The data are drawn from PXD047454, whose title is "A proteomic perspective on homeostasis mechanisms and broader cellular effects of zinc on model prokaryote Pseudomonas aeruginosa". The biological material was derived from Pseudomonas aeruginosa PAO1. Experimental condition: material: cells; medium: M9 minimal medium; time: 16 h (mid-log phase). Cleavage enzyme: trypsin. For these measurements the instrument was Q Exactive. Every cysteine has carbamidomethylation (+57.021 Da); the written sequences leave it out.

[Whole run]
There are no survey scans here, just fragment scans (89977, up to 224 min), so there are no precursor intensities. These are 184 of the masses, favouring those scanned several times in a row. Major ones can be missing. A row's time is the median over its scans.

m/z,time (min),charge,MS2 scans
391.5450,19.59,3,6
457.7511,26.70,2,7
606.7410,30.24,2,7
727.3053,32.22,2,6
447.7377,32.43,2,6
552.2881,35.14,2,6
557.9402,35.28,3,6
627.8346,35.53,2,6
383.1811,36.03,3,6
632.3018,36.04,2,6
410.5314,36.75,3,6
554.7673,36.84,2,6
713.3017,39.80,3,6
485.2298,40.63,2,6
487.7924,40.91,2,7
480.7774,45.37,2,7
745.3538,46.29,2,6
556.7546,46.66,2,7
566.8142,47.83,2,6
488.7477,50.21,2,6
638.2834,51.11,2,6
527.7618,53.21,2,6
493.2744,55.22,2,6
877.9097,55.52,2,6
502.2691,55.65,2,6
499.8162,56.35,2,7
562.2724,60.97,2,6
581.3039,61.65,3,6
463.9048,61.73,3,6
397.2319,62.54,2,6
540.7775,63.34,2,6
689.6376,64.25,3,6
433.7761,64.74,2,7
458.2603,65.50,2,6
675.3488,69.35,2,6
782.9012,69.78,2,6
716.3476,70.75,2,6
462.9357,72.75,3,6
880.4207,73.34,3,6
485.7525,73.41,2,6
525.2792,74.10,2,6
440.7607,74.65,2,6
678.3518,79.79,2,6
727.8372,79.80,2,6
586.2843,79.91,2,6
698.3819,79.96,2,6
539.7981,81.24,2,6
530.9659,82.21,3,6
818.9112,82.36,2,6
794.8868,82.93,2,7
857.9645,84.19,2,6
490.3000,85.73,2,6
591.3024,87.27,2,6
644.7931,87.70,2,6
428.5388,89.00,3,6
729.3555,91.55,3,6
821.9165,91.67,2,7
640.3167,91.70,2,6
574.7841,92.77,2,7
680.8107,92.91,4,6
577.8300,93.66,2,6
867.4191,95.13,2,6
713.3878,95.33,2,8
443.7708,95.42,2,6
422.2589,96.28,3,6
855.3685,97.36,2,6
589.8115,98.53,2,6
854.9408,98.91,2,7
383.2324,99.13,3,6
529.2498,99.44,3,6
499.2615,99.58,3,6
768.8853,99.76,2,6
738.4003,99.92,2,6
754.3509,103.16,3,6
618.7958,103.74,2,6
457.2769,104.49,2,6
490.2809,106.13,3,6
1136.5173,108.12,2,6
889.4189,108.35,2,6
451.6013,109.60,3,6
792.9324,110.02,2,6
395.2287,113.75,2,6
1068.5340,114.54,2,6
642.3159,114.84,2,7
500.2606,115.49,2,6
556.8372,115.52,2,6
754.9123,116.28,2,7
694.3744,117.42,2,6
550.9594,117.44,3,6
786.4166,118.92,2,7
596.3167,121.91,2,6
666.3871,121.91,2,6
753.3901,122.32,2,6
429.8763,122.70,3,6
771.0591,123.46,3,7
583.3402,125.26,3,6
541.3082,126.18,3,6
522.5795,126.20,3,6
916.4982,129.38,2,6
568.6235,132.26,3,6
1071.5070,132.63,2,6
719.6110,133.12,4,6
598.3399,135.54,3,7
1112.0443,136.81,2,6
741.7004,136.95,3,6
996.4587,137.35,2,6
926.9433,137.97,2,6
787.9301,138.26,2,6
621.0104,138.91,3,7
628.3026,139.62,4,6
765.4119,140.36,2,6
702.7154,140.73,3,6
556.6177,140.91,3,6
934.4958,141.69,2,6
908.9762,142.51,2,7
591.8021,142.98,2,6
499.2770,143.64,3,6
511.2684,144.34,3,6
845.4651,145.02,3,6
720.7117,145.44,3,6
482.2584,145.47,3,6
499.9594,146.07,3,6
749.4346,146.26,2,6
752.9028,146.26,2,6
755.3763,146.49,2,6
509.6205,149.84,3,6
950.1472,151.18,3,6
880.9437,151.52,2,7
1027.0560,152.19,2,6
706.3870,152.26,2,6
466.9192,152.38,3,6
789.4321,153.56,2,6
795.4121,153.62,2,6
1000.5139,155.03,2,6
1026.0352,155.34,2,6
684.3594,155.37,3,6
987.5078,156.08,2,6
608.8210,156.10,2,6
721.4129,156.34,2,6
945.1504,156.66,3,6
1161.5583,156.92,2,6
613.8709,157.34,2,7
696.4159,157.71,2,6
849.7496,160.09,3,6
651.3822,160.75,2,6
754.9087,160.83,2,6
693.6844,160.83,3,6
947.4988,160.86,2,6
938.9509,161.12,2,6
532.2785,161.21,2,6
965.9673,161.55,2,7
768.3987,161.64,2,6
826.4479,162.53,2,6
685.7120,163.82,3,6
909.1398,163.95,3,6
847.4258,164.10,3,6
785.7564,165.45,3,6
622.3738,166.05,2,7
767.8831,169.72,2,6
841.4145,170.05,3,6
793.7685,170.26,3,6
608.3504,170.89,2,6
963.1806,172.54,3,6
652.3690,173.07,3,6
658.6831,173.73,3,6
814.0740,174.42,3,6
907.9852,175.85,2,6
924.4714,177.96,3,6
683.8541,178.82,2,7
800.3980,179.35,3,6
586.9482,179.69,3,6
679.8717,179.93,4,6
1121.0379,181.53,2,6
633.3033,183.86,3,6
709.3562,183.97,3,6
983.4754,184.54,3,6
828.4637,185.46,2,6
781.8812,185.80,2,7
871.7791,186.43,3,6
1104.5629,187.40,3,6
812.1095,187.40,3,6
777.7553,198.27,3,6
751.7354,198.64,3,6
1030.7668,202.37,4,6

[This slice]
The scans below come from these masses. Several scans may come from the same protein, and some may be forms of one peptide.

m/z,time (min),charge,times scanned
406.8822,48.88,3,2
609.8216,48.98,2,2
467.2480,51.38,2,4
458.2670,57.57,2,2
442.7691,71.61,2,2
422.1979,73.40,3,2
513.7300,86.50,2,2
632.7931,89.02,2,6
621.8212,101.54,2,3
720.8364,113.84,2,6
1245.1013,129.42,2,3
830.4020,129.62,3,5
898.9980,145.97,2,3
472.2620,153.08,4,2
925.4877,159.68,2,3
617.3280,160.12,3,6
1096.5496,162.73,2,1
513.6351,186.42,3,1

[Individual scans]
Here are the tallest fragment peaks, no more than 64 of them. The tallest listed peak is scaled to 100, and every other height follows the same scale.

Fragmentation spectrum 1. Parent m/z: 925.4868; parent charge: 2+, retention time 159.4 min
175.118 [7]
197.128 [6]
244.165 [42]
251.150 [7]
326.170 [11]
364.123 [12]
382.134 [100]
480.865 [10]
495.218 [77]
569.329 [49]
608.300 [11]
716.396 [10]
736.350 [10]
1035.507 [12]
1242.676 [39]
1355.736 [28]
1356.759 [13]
Assigned peaks: int. PV 197.128, y2 244.165, int. HL 251.150, int. PVE 326.170, b3-H2O 364.123, b3 382.134, b4 495.218, y5 569.329, b5 608.300, y6 716.396, b10 1035.507, y12 1242.676
Top candidate: DEHLIGAAIDVFPVEPK (high, 99%)
Protein: D-3-phosphoglycerate dehydrogenase (serA, Q9I6H5)

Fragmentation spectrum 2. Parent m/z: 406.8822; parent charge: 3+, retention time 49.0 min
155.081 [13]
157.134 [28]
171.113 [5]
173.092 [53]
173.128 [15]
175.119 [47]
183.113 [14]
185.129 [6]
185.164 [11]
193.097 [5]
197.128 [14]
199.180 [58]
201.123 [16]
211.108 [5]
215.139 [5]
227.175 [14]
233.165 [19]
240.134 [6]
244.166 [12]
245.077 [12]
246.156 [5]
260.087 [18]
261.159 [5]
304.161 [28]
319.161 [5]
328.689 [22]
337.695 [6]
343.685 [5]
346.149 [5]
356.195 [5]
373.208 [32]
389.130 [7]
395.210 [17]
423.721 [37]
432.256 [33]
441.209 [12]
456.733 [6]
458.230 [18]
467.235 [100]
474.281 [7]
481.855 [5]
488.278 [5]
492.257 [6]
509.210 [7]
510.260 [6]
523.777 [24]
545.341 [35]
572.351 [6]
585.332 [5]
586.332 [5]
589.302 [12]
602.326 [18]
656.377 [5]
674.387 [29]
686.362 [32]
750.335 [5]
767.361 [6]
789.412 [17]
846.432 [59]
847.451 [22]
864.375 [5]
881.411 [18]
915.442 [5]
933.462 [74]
Assigned peaks: b2-H2O 155.081, int. AL-CO 157.134, b2 173.092, int. LS-CO 173.128, y1 175.119, int. LS-H2O 183.113, int. AL 185.129, int. LS 201.123, int. DE 245.077, int. SGD 260.087, y2 304.161, y5-H2O²⁺ 328.689, y5²⁺ 337.695, b4 373.208, int. SGDE 389.130, y6²⁺ 395.210, y7²⁺ 423.721, y3 432.256, y8-H2O²⁺ 458.230, y8²⁺ 467.235, y9²⁺ 523.777, y4 545.341, y5-H2O 656.377, y5 674.387, y6 789.412, y7 846.432, y8 933.462
Top candidate: TALSGDELKER (high, 99%)
Protein: D-3-phosphoglycerate dehydrogenase (serA, Q9I6H5)

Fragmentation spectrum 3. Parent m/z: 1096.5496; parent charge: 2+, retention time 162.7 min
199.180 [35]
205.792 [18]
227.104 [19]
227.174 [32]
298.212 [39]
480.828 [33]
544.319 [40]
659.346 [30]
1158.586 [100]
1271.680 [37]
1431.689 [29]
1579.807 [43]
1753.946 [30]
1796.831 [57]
Assigned peaks: a2 199.180, b2 227.174, b3 298.212, y5 544.319, y6 659.346, y11 1158.586, y12 1271.680, y13 1431.689
Top candidate: LIAVGCFCIGTNQVDLNAAR (fairly high, 90%)
Protein: D-3-phosphoglycerate dehydrogenase (serA, Q9I6H5)

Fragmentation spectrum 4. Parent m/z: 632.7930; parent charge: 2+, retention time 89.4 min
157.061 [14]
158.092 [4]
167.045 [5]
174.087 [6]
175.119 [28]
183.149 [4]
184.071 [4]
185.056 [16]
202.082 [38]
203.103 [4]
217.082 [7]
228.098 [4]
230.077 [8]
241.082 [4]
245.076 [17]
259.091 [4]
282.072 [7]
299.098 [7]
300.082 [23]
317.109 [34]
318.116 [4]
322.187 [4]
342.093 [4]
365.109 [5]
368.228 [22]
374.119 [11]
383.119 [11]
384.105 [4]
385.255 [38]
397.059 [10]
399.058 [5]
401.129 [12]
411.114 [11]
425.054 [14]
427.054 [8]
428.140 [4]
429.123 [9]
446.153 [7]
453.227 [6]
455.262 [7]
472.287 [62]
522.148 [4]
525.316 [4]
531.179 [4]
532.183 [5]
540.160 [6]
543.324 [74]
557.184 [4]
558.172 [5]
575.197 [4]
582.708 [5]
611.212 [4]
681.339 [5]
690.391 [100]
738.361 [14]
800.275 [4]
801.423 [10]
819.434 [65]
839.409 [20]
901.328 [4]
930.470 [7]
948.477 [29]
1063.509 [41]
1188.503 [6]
Assigned peaks: y1-NH3 158.092, a2 174.087, y1 175.119, b2-H2O 184.071, b2-NH3 185.056, b2 202.082, int. DE-CO 217.082, int. ND 230.077, int. EE-H2O 241.082, int. DE 245.076, int. EE 259.091, b3-H2O 299.098, b3-NH3 300.082, b3 317.109, y3-NH3 368.228, int. DEE 374.119, y3 385.255, b4-H2O 428.140, b4-NH3 429.123, b4 446.153, y4-NH3 455.262, y4 472.287, y5-H2O 525.316, y5 543.324, b5-H2O 557.184, b5-NH3 558.172, b5 575.197, y6 690.391, y7-H2O 801.423, y7 819.434, y8-H2O 930.470, y8 948.477, y9 1063.509
Top candidate: SNDEEFASPLR (high, 99%)
Protein: D-3-phosphoglycerate dehydrogenase (serA, Q9I6H5)

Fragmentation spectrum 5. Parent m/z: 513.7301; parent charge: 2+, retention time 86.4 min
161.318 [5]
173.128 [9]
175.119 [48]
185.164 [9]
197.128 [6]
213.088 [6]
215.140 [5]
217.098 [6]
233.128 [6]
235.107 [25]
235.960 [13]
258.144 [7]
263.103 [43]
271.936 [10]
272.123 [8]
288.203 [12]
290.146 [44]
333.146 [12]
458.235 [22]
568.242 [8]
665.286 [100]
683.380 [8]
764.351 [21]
Assigned peaks: y1 175.119, int. VP 197.128, a2 235.107, b2 263.103, y2 290.146, y5²⁺ 333.146, y4 568.242, y5 665.286, y6 764.351
Top candidate: FDVPYDDR (high, 99%)
Protein: Isocitrate dehydrogenase kinase/phosphatase (aceK, Q9I3W8)

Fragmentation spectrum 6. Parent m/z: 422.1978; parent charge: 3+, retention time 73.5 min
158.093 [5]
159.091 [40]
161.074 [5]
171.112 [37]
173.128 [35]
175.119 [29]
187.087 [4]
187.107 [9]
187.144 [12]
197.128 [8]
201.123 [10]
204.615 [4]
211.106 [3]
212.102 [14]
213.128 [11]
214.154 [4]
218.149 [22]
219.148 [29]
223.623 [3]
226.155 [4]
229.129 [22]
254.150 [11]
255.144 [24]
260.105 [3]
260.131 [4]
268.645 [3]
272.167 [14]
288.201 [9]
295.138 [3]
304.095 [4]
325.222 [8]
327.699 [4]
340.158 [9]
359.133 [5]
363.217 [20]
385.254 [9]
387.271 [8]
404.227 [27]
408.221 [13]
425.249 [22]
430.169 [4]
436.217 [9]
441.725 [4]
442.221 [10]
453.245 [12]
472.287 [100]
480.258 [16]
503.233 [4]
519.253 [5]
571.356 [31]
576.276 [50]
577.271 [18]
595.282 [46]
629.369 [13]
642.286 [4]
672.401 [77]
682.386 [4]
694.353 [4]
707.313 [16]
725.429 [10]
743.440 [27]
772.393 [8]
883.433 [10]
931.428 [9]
The same neutral mass as scan 4, in a different charge state, but 16 min earlier. Shared peaks include scan 4's y1, y3 and y4.
Assigned peaks: y1-NH3 158.093, y1 175.119, y5²⁺ 272.167, y2 288.201, y3 385.254, y4 472.287
Top candidate: SNDEEFASPLR (fairly high, 95%)
Protein: D-3-phosphoglycerate dehydrogenase (serA, Q9I6H5)

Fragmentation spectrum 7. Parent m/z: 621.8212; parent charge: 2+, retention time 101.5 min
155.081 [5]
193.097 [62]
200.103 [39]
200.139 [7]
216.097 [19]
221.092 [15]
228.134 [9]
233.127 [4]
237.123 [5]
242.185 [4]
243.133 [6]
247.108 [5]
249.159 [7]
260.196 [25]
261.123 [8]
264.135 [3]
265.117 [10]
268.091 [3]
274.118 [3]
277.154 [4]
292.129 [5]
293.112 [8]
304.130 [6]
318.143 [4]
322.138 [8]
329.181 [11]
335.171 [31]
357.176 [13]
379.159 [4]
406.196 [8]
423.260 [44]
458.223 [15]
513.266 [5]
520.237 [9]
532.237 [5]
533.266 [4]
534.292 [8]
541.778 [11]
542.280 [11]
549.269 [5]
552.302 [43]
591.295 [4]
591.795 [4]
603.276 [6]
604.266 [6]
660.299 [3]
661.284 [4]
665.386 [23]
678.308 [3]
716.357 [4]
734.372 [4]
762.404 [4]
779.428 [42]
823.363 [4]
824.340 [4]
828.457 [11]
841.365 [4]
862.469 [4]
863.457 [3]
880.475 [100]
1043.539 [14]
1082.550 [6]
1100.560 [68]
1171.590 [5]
Assigned peaks: int. GY-CO 193.097, b3 200.103, int. NI-CO 200.139, int. TN 216.097, int. GY 221.092, int. NI 228.134, int. YT-CO 237.123, y2-H2O 242.185, int. IE 243.133, int. YT-H2O 247.108, int. YL-CO 249.159, y2 260.196, int. YT 265.117, int. YL 277.154, int. AGY 292.129, int. EY 293.112, int. GYT-H2O 304.130, int. GYT 322.138, int. TNI 329.181, int. NIE 357.176, int. YTN 379.159, int. IEY 406.196, y3 423.260, int. TNIE 458.223, y8-H2O²⁺ 513.266, int. NIEY 520.237, y4-H2O 534.292, y9-H2O²⁺ 541.778, y9-H2O²⁺ isotope 542.280, y4 552.302, y5 665.386, y6-NH3 762.404, y6 779.428, y7-H2O 862.469, y7-NH3 863.457, y7 880.475, y8 1043.539, y9-H2O 1082.550, y9 1100.560, y10 1171.590
Top candidate: AAGYTNIEYLK (high, 99%)
Protein: D-3-phosphoglycerate dehydrogenase (serA, Q9I6H5)

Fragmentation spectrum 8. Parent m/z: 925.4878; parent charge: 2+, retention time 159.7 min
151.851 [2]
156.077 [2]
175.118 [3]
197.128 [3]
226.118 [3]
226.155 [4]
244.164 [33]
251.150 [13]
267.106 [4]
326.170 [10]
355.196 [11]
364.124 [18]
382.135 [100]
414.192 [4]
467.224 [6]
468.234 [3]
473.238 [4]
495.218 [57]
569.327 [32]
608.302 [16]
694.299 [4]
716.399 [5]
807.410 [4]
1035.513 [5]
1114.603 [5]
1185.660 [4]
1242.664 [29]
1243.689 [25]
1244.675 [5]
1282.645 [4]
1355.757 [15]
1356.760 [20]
Same precursor as scan 1 and at about the same time. The peaks in common include scan 1's b3, b4, b5, b10, y2, y5, y6 and y12.
Assigned peaks: int. PV 197.128, y2-H2O 226.155, y2 244.164, int. HL 251.150, int. EH 267.106, int. PVE 326.170, y3-H2O 355.196, b3-H2O 364.124, b3 382.135, a4 467.224, int. FPVE 473.238, b4 495.218, y5 569.327, b5 608.302, y6 716.399, b8 807.410, b10 1035.513, y10 1114.603, y11 1185.660, y12 1242.664, y13 1355.757, y13 isotope 1356.760
Top candidate: DEHLIGAAIDVFPVEPK (high, 99%)
Protein: D-3-phosphoglycerate dehydrogenase (serA, Q9I6H5)

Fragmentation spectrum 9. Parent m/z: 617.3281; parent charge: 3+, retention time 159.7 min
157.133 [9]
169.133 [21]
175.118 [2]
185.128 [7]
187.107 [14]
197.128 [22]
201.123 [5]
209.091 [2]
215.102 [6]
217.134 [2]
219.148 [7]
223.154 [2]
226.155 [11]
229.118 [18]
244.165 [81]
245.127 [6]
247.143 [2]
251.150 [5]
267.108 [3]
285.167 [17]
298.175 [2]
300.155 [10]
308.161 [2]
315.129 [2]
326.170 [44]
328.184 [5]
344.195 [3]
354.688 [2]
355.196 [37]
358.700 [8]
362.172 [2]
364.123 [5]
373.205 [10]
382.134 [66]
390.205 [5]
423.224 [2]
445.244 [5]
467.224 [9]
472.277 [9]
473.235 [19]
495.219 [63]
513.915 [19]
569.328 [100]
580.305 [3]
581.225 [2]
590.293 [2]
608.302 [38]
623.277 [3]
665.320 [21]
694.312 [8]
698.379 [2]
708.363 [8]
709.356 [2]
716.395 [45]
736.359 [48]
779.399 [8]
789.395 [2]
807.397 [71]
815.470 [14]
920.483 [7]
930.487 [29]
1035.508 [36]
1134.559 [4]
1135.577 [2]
The same neutral mass as scan 8, at another charge and at about the same time. The peaks in common include scan 8's b3, b4, b5, b8, b10, y2, y5 and y6.
Assigned peaks: int. AI-CO 157.133, int. PV-CO 169.133, int. AI 185.128, y3²⁺ 187.107, int. PV 197.128, int. ID-CO 201.123, int. DV 215.102, int. FP-CO 217.134, int. VF-CO 219.148, int. HL-CO 223.154, y2-H2O 226.155, int. ID 229.118, y2 244.165, int. FP 245.127, int. VF 247.143, int. HL 251.150, int. EH 267.108, y5²⁺ 285.167, int. AID 300.155, int. PVE-H2O 308.161, int. PVE 326.170, int. IDV 328.184, int. VFP 344.195, y3-H2O 355.196, y6²⁺ 358.700, int. DVF 362.172, b3-H2O 364.123, y3 373.205, b3 382.134, int. PVEP 423.224, a4 467.224, y4 472.277, int. FPVE 473.235, b4 495.219, y5 569.328, a5 580.305, b5-H2O 590.293, b5 608.302, b6 665.320, y6-H2O 698.379, a7 708.363, y6 716.395, b7 736.359, a8 779.399, b8 807.397, y7 815.470, b9 920.483, y8 930.487, b10 1035.508
Top candidate: DEHLIGAAIDVFPVEPK (high, 99%)
Protein: D-3-phosphoglycerate dehydrogenase (serA, Q9I6H5)

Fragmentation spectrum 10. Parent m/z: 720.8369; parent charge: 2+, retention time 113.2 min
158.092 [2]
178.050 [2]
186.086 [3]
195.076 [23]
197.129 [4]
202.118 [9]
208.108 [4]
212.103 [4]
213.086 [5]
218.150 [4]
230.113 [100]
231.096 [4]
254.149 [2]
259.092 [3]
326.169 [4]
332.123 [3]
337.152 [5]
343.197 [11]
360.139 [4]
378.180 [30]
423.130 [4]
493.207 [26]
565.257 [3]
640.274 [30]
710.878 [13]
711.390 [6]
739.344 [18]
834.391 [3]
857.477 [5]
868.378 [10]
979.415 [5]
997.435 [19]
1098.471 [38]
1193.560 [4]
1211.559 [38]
Assigned peaks: a2 202.118, b2-H2O 212.103, b2-NH3 213.086, y2 218.150, b2 230.113, int. TE 231.096, int. EE 259.092, b3-NH3 326.169, b3 343.197, int. TEE 360.139, y3 378.180, int. FDC 423.130, y4 493.207, y5 640.274, y6 739.344, y7 868.378, y8-H2O 979.415, y8 997.435, y9 1098.471, y10-H2O 1193.560, y10 1211.559
Top candidate: TQLTEEVFDCAK (high, 99%)
Protein: D-3-phosphoglycerate dehydrogenase (serA, Q9I6H5)

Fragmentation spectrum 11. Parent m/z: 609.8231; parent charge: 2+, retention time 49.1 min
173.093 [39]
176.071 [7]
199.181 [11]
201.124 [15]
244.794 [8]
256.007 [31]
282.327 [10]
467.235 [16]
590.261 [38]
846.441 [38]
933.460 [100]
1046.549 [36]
Same neutral mass as scan 2, in a different charge state and at about the same time. Recurring here: that scan's b2, y7, y8 and y8²⁺.
Assigned peaks: b2 173.093, int. LS 201.124, y8²⁺ 467.235, y7 846.441, y8 933.460, y9 1046.549
Top candidate: TALSGDELKER (fairly high, 90%)
Protein: D-3-phosphoglycerate dehydrogenase (serA, Q9I6H5)

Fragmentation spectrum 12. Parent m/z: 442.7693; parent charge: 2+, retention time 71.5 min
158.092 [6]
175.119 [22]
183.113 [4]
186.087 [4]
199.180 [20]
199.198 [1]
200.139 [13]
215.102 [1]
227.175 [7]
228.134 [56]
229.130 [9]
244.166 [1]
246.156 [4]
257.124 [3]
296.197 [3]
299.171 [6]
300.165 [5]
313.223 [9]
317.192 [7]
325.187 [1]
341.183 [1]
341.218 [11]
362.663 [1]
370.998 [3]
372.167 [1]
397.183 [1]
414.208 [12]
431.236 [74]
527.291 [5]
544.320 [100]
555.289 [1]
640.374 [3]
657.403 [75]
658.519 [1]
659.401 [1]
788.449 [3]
Assigned peaks: y1-NH3 158.092, y1 175.119, int. NA 186.087, int. IL-CO 199.180, a3 200.139, int. IL 227.175, b3 228.134, y2-NH3 229.130, y2 246.156, int. NAA 257.124, int. INA 299.171, y3-NH3 300.165, a4 313.223, y3 317.192, b4 341.218, y4-NH3 414.208, y4 431.236, y5-NH3 527.291, y5 544.320, y6-NH3 640.374, y6 657.403
Top candidate: GGILINAAR (high, 99%)
Protein: D-3-phosphoglycerate dehydrogenase (serA, Q9I6H5)

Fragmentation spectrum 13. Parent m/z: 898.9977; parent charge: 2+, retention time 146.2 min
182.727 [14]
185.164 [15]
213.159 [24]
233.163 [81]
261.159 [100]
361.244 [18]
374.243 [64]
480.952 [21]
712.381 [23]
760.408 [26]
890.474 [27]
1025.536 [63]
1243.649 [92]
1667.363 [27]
Assigned peaks: a2 233.163, b2 261.159, y3 361.244, b3 374.243, y13²⁺ 712.381, y9 1025.536
Top candidate: FLLLEGVHQNAVDTLK (fairly high, 90%)
Protein: D-3-phosphoglycerate dehydrogenase (serA, Q9I6H5)

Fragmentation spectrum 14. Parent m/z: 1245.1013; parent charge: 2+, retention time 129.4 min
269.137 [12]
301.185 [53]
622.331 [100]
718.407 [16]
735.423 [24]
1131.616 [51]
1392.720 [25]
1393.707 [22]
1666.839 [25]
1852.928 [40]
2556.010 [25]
Assigned peaks: y3 301.185, y6 622.331, y7 735.423, y11 1131.616, y13 1392.720
Top candidate: YSDNGTSVSSVNFPEVALPSHPGK (low, 60%)
Protein: D-3-phosphoglycerate dehydrogenase (serA, Q9I6H5), if the peptide is right

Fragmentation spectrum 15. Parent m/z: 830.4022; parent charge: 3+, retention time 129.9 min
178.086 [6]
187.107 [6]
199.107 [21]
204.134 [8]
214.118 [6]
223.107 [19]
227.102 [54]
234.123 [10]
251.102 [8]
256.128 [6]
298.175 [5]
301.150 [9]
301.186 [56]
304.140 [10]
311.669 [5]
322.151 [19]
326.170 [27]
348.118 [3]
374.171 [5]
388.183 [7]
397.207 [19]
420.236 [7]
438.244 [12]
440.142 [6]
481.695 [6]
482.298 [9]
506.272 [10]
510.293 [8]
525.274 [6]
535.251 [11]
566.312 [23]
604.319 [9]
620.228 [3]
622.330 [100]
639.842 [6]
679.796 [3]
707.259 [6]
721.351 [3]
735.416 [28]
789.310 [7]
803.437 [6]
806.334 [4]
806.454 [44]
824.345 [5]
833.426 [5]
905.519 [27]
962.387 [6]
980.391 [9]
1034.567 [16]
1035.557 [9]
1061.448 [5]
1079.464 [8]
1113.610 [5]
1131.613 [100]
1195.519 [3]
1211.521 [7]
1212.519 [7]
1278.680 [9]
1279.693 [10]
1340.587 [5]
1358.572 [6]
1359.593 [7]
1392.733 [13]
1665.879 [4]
Assigned peaks: y2-NH3 187.107, int. PE-CO 199.107, y2 204.134, int. VN 214.118, a2 223.107, int. PE 227.102, b2 251.102, int. LPS 298.175, int. SVN 301.150, y3 301.186, int. PSH-H2O 304.140, y6²⁺ 311.669, int. PSH 322.151, int. PEV 326.170, b3-H2O 348.118, int. FPE 374.171, int. SSVN 388.183, int. PEVA 397.207, y4-H2O 420.236, y4 438.244, int. PEVAL 510.293, y5 525.274, y11²⁺ 566.312, y6-H2O 604.319, b6-H2O 620.228, y6 622.330, y12²⁺ 639.842, b7-H2O 707.259, y7 735.416, b8-H2O 806.334, y8 806.454, b8 824.345, y16²⁺ 833.426, y9 905.519, b10-H2O 980.391, y10 1034.567, b11-H2O 1079.464, y11-H2O 1113.610, y11 1131.613, b12 1211.521, b12 isotope 1212.519, y12 1278.680, y12 isotope 1279.693, b13-H2O 1340.587, b13 1358.572, y13 1392.733, y16 1665.879
Top candidate: YSDNGTSVSSVNFPEVALPSHPGK (high, 99%)
Protein: D-3-phosphoglycerate dehydrogenase (serA, Q9I6H5)

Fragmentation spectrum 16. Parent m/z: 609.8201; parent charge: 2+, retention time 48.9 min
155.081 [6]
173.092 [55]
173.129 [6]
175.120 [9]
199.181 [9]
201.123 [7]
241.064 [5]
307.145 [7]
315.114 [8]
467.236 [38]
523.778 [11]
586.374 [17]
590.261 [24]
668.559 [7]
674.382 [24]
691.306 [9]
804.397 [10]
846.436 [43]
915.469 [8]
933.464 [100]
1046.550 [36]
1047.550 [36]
Same neutral mass as scan 2, at another charge and at about the same time. Recurring here: that scan's b2, y1, y5, y7, y8, y8²⁺ and y9²⁺.
Assigned peaks: b2-H2O 155.081, b2 173.092, int. LS-CO 173.129, y1 175.120, int. LS 201.123, y8²⁺ 467.236, y9²⁺ 523.778, y5 674.382, y7 846.436, b9 915.469, y8 933.464, y9 1046.550, y9 isotope 1047.550
Top candidate: TALSGDELKER (high, 99%)
Protein: D-3-phosphoglycerate dehydrogenase (serA, Q9I6H5)

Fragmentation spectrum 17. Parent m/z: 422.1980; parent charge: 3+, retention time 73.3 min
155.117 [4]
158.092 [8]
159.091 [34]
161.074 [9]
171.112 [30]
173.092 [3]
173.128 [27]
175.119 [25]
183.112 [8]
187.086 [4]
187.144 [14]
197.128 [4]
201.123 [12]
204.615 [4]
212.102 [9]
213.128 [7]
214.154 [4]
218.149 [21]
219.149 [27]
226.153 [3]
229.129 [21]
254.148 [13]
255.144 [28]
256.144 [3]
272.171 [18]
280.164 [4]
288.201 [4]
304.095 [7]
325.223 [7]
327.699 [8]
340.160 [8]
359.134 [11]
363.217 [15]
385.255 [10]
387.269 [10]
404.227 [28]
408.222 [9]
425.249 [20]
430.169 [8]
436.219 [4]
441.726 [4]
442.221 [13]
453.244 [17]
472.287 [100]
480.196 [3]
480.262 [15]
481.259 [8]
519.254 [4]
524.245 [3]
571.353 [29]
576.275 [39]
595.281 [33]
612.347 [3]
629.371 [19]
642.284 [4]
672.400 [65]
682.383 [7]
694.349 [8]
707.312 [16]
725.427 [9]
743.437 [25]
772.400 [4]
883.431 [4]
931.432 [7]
The same precursor as scan 6 and at about the same time. Recurring here: that scan's y1, y2, y3 and y4.
Assigned peaks: y1-NH3 158.092, y1 175.119, y2 288.201, y3 385.255, y4 472.287
Top candidate: SNDEEFASPLR (high, 98%)
Protein: D-3-phosphoglycerate dehydrogenase (serA, Q9I6H5)

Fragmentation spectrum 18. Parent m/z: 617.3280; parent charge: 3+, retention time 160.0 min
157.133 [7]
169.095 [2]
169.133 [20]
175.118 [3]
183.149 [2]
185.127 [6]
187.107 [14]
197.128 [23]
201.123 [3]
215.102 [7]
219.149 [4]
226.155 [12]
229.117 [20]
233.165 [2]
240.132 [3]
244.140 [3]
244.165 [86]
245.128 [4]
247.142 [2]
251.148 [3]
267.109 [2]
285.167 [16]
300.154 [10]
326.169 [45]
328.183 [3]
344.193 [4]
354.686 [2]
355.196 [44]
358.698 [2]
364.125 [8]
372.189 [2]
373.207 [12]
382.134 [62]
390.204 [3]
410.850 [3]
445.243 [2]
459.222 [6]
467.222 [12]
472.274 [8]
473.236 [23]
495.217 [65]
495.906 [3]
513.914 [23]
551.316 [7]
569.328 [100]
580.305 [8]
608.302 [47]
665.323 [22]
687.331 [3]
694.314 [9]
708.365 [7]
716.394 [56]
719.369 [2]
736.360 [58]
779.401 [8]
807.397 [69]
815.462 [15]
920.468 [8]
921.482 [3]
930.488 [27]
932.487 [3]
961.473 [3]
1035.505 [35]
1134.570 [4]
Same precursor as scan 9 and at about the same time. Recurring here: that scan's y3²⁺, y4, y5, y5²⁺, y6, y6²⁺, y7 and y8.
Assigned peaks: int. AI-CO 157.133, int. PV-CO 169.133, int. AI 185.127, y3²⁺ 187.107, int. PV 197.128, int. ID-CO 201.123, int. DV 215.102, int. VF-CO 219.149, y2-H2O 226.155, int. ID 229.117, y2 244.165, int. FP 245.128, int. VF 247.142, int. HL 251.148, int. EH 267.109, y5²⁺ 285.167, int. AID 300.154, int. PVE 326.169, int. IDV 328.183, int. VFP 344.193, y3-H2O 355.196, y6²⁺ 358.698, b3-H2O 364.125, y3 373.207, b3 382.134, int. DVFP 459.222, a4 467.222, y4 472.274, int. FPVE 473.236, b4 495.217, y5-H2O 551.316, y5 569.328, a5 580.305, b5 608.302, b6 665.323, a7 708.365, y6 716.394, b7 736.360, a8 779.401, b8 807.397, y7 815.462, y8 930.488, b10 1035.505, b11 1134.570
Top candidate: DEHLIGAAIDVFPVEPK (high, 99%)
Protein: D-3-phosphoglycerate dehydrogenase (serA, Q9I6H5)

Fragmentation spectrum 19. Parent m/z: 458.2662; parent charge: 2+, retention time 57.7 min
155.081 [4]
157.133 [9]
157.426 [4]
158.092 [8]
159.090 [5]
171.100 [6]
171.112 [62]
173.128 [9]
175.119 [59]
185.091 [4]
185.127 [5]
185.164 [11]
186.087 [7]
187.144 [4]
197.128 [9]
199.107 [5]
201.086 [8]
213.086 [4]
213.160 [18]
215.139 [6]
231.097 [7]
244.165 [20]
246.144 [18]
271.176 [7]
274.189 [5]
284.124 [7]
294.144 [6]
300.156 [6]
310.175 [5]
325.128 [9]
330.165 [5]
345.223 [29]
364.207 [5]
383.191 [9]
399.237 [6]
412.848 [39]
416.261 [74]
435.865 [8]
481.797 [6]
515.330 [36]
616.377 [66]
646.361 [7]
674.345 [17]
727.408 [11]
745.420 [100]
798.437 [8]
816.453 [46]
Assigned peaks: y1-NH3 158.092, b2 171.112, y1 175.119, int. AE 201.086, int. ET-H2O 213.086, int. ET 231.097, y2-NH3 271.176, b3 300.156, int. ETV 330.165, y3 345.223, y7-H2O²⁺ 364.207, b4-H2O 383.191, y4-NH3 399.237, y4 416.261, y5 515.330, y6 616.377, y7-H2O 727.408, y7 745.420, y8 816.453
Top candidate: VAETVAGLR (high, 99%)
Protein: Isocitrate dehydrogenase kinase/phosphatase (aceK, Q9I3W8)

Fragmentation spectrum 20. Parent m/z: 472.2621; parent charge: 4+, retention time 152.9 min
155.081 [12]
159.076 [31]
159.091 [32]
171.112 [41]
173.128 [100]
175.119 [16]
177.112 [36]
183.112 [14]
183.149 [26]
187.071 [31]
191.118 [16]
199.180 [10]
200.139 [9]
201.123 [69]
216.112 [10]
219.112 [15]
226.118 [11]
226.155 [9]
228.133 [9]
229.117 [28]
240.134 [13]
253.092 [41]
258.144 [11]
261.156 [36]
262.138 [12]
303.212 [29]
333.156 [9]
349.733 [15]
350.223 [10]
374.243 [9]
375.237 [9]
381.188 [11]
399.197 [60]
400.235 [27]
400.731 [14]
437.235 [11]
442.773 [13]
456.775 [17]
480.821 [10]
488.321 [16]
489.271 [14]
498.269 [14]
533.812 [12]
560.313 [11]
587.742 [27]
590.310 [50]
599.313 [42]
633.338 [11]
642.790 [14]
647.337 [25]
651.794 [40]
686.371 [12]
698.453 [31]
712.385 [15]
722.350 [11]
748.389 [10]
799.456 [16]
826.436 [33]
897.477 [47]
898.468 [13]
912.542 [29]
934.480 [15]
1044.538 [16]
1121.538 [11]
Assigned peaks: a2 199.180, y2 261.156, y3 374.243, b7²⁺ 400.235, b8²⁺ 456.775, b10²⁺ 533.812, y5 590.310, b14-NH3²⁺ 748.389, b7 799.456, b8 912.542
Top candidate: LLHIHANIPGVMSEINK (fairly high, 90%)
Protein: D-3-phosphoglycerate dehydrogenase (serA, Q9I6H5)
Looks chimeric with: GLSLFANLTVHDK/3 at m/z 472.26, with b2 171.112, b3 258.144, y2 262.138, y3 399.197, y4 498.269, y5 599.313, y8 897.477

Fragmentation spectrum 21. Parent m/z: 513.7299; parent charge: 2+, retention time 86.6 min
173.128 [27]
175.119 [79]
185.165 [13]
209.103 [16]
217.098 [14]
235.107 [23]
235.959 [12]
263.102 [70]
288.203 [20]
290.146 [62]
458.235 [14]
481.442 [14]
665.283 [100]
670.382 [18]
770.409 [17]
Same precursor as scan 5 and at about the same time. Recurring here: scan 5's b2, y1, y2 and y5.
Assigned peaks: y1 175.119, a2 235.107, b2 263.102, y2 290.146, y5 665.283
Top candidate: FDVPYDDR (high, 99%)
Protein: Isocitrate dehydrogenase kinase/phosphatase (aceK, Q9I3W8)

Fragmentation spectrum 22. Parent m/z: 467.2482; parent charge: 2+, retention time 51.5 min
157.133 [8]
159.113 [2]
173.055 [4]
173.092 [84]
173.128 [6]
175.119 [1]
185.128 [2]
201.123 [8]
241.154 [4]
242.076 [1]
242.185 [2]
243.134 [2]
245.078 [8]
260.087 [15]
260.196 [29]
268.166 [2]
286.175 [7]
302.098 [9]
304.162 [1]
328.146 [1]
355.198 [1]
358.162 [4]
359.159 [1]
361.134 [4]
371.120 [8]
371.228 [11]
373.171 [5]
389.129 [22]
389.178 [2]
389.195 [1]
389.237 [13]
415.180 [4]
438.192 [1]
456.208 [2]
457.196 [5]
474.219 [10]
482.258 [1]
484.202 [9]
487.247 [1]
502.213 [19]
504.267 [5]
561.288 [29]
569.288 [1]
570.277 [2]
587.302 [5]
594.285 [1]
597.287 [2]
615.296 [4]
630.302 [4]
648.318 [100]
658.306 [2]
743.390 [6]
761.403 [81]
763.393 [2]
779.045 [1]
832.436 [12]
Against scan 2, this peptide measures about 285.14 Da lighter. Shared peaks include scan 2's b2. Moved by the same mass: scan 2's y4 to 260.196 (y2 here), y5 to 389.237 (y3 here), y6 to 504.267 (y4 here), y7 to 561.288 (y5 here), y8 to 648.318 (y6 here).
Assigned peaks: int. AL-CO 157.133, int. GD 173.055, b2 173.092, int. LS-CO 173.128, int. AL 185.128, int. LS 201.123, int. SGD-H2O 242.076, y2-H2O 242.185, int. EL 243.134, int. DE 245.078, int. SGD 260.087, y2 260.196, b3-H2O 268.166, b3 286.175, int. GDE 302.098, b4-H2O 355.198, int. DEL 358.162, y3-H2O 371.228, int. LSGD 373.171, int. SGDE 389.129, y3 389.237, int. GDEL 415.180, y4 504.267, y5 561.288, y6-H2O 630.302, y6 648.318, y7-H2O 743.390, y7 761.403, y8 832.436
Top candidate: TALSGDELK (high, 99%)
Protein: D-3-phosphoglycerate dehydrogenase (serA, Q9I6H5)

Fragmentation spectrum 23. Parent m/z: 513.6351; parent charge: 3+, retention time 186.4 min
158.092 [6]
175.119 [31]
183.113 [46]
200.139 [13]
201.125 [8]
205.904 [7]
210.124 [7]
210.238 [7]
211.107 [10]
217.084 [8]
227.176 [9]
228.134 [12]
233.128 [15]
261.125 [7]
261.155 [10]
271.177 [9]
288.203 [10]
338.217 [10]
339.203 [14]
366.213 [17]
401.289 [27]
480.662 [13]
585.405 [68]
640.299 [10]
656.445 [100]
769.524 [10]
Assigned peaks: y1-NH3 158.092, y1 175.119, a2 200.139, b2-H2O 210.124, b2-NH3 211.107, int. SE 217.084, int. LI 227.176, b2 228.134, y2-NH3 271.177, y2 288.203, y3 401.289, y5 585.405, y6 656.445, y7 769.524
Top candidate: VQSAPASEIAALILR (high, 99%)
Protein: Isocitrate dehydrogenase kinase/phosphatase (aceK, Q9I3W8)

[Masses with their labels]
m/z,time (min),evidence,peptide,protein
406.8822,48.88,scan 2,TALSGDELKER,serA
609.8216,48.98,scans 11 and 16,TALSGDELKER,serA
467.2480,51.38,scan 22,TALSGDELK,serA
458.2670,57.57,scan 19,VAETVAGLR,aceK
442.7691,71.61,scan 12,GGILINAAR,serA
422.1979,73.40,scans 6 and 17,SNDEEFASPLR,serA
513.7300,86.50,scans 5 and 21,FDVPYDDR,aceK
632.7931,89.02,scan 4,SNDEEFASPLR,serA
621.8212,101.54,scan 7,AAGYTNIEYLK,serA
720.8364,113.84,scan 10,TQLTEEVFDCAK,serA
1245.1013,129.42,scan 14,YSDNGTSVSSVNFPEVALPSHPGK (uncertain),"serA, if the peptide is right"
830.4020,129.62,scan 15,YSDNGTSVSSVNFPEVALPSHPGK,serA
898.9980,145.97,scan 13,FLLLEGVHQNAVDTLK,serA
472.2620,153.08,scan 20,LLHIHANIPGVMSEINK,serA
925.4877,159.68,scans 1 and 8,DEHLIGAAIDVFPVEPK,serA
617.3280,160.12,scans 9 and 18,DEHLIGAAIDVFPVEPK,serA
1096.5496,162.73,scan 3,LIAVGCFCIGTNQVDLNAAR,serA
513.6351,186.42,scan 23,VQSAPASEIAALILR,aceK

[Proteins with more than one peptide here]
- Scans 1, 2, 3, 4, 6, 7, 8, 9, 10, 11, 12, 13, 15, 16, 17, 18, 20 and 22: 11 peptides of D-3-phosphoglycerate dehydrogenase (serA, Q9I6H5). These scans cover residues 13-50, 63-74, 76-95, 232-240, 255-282, 315-338 and 341-357 of its 409 residues. Scan 14 may belong here too.
- Scans 5, 19, 21 and 23: 3 peptides of Isocitrate dehydrogenase kinase/phosphatase (aceK, Q9I3W8). These scans cover residues 2-16, 59-67 and 163-170 of its 577 residues.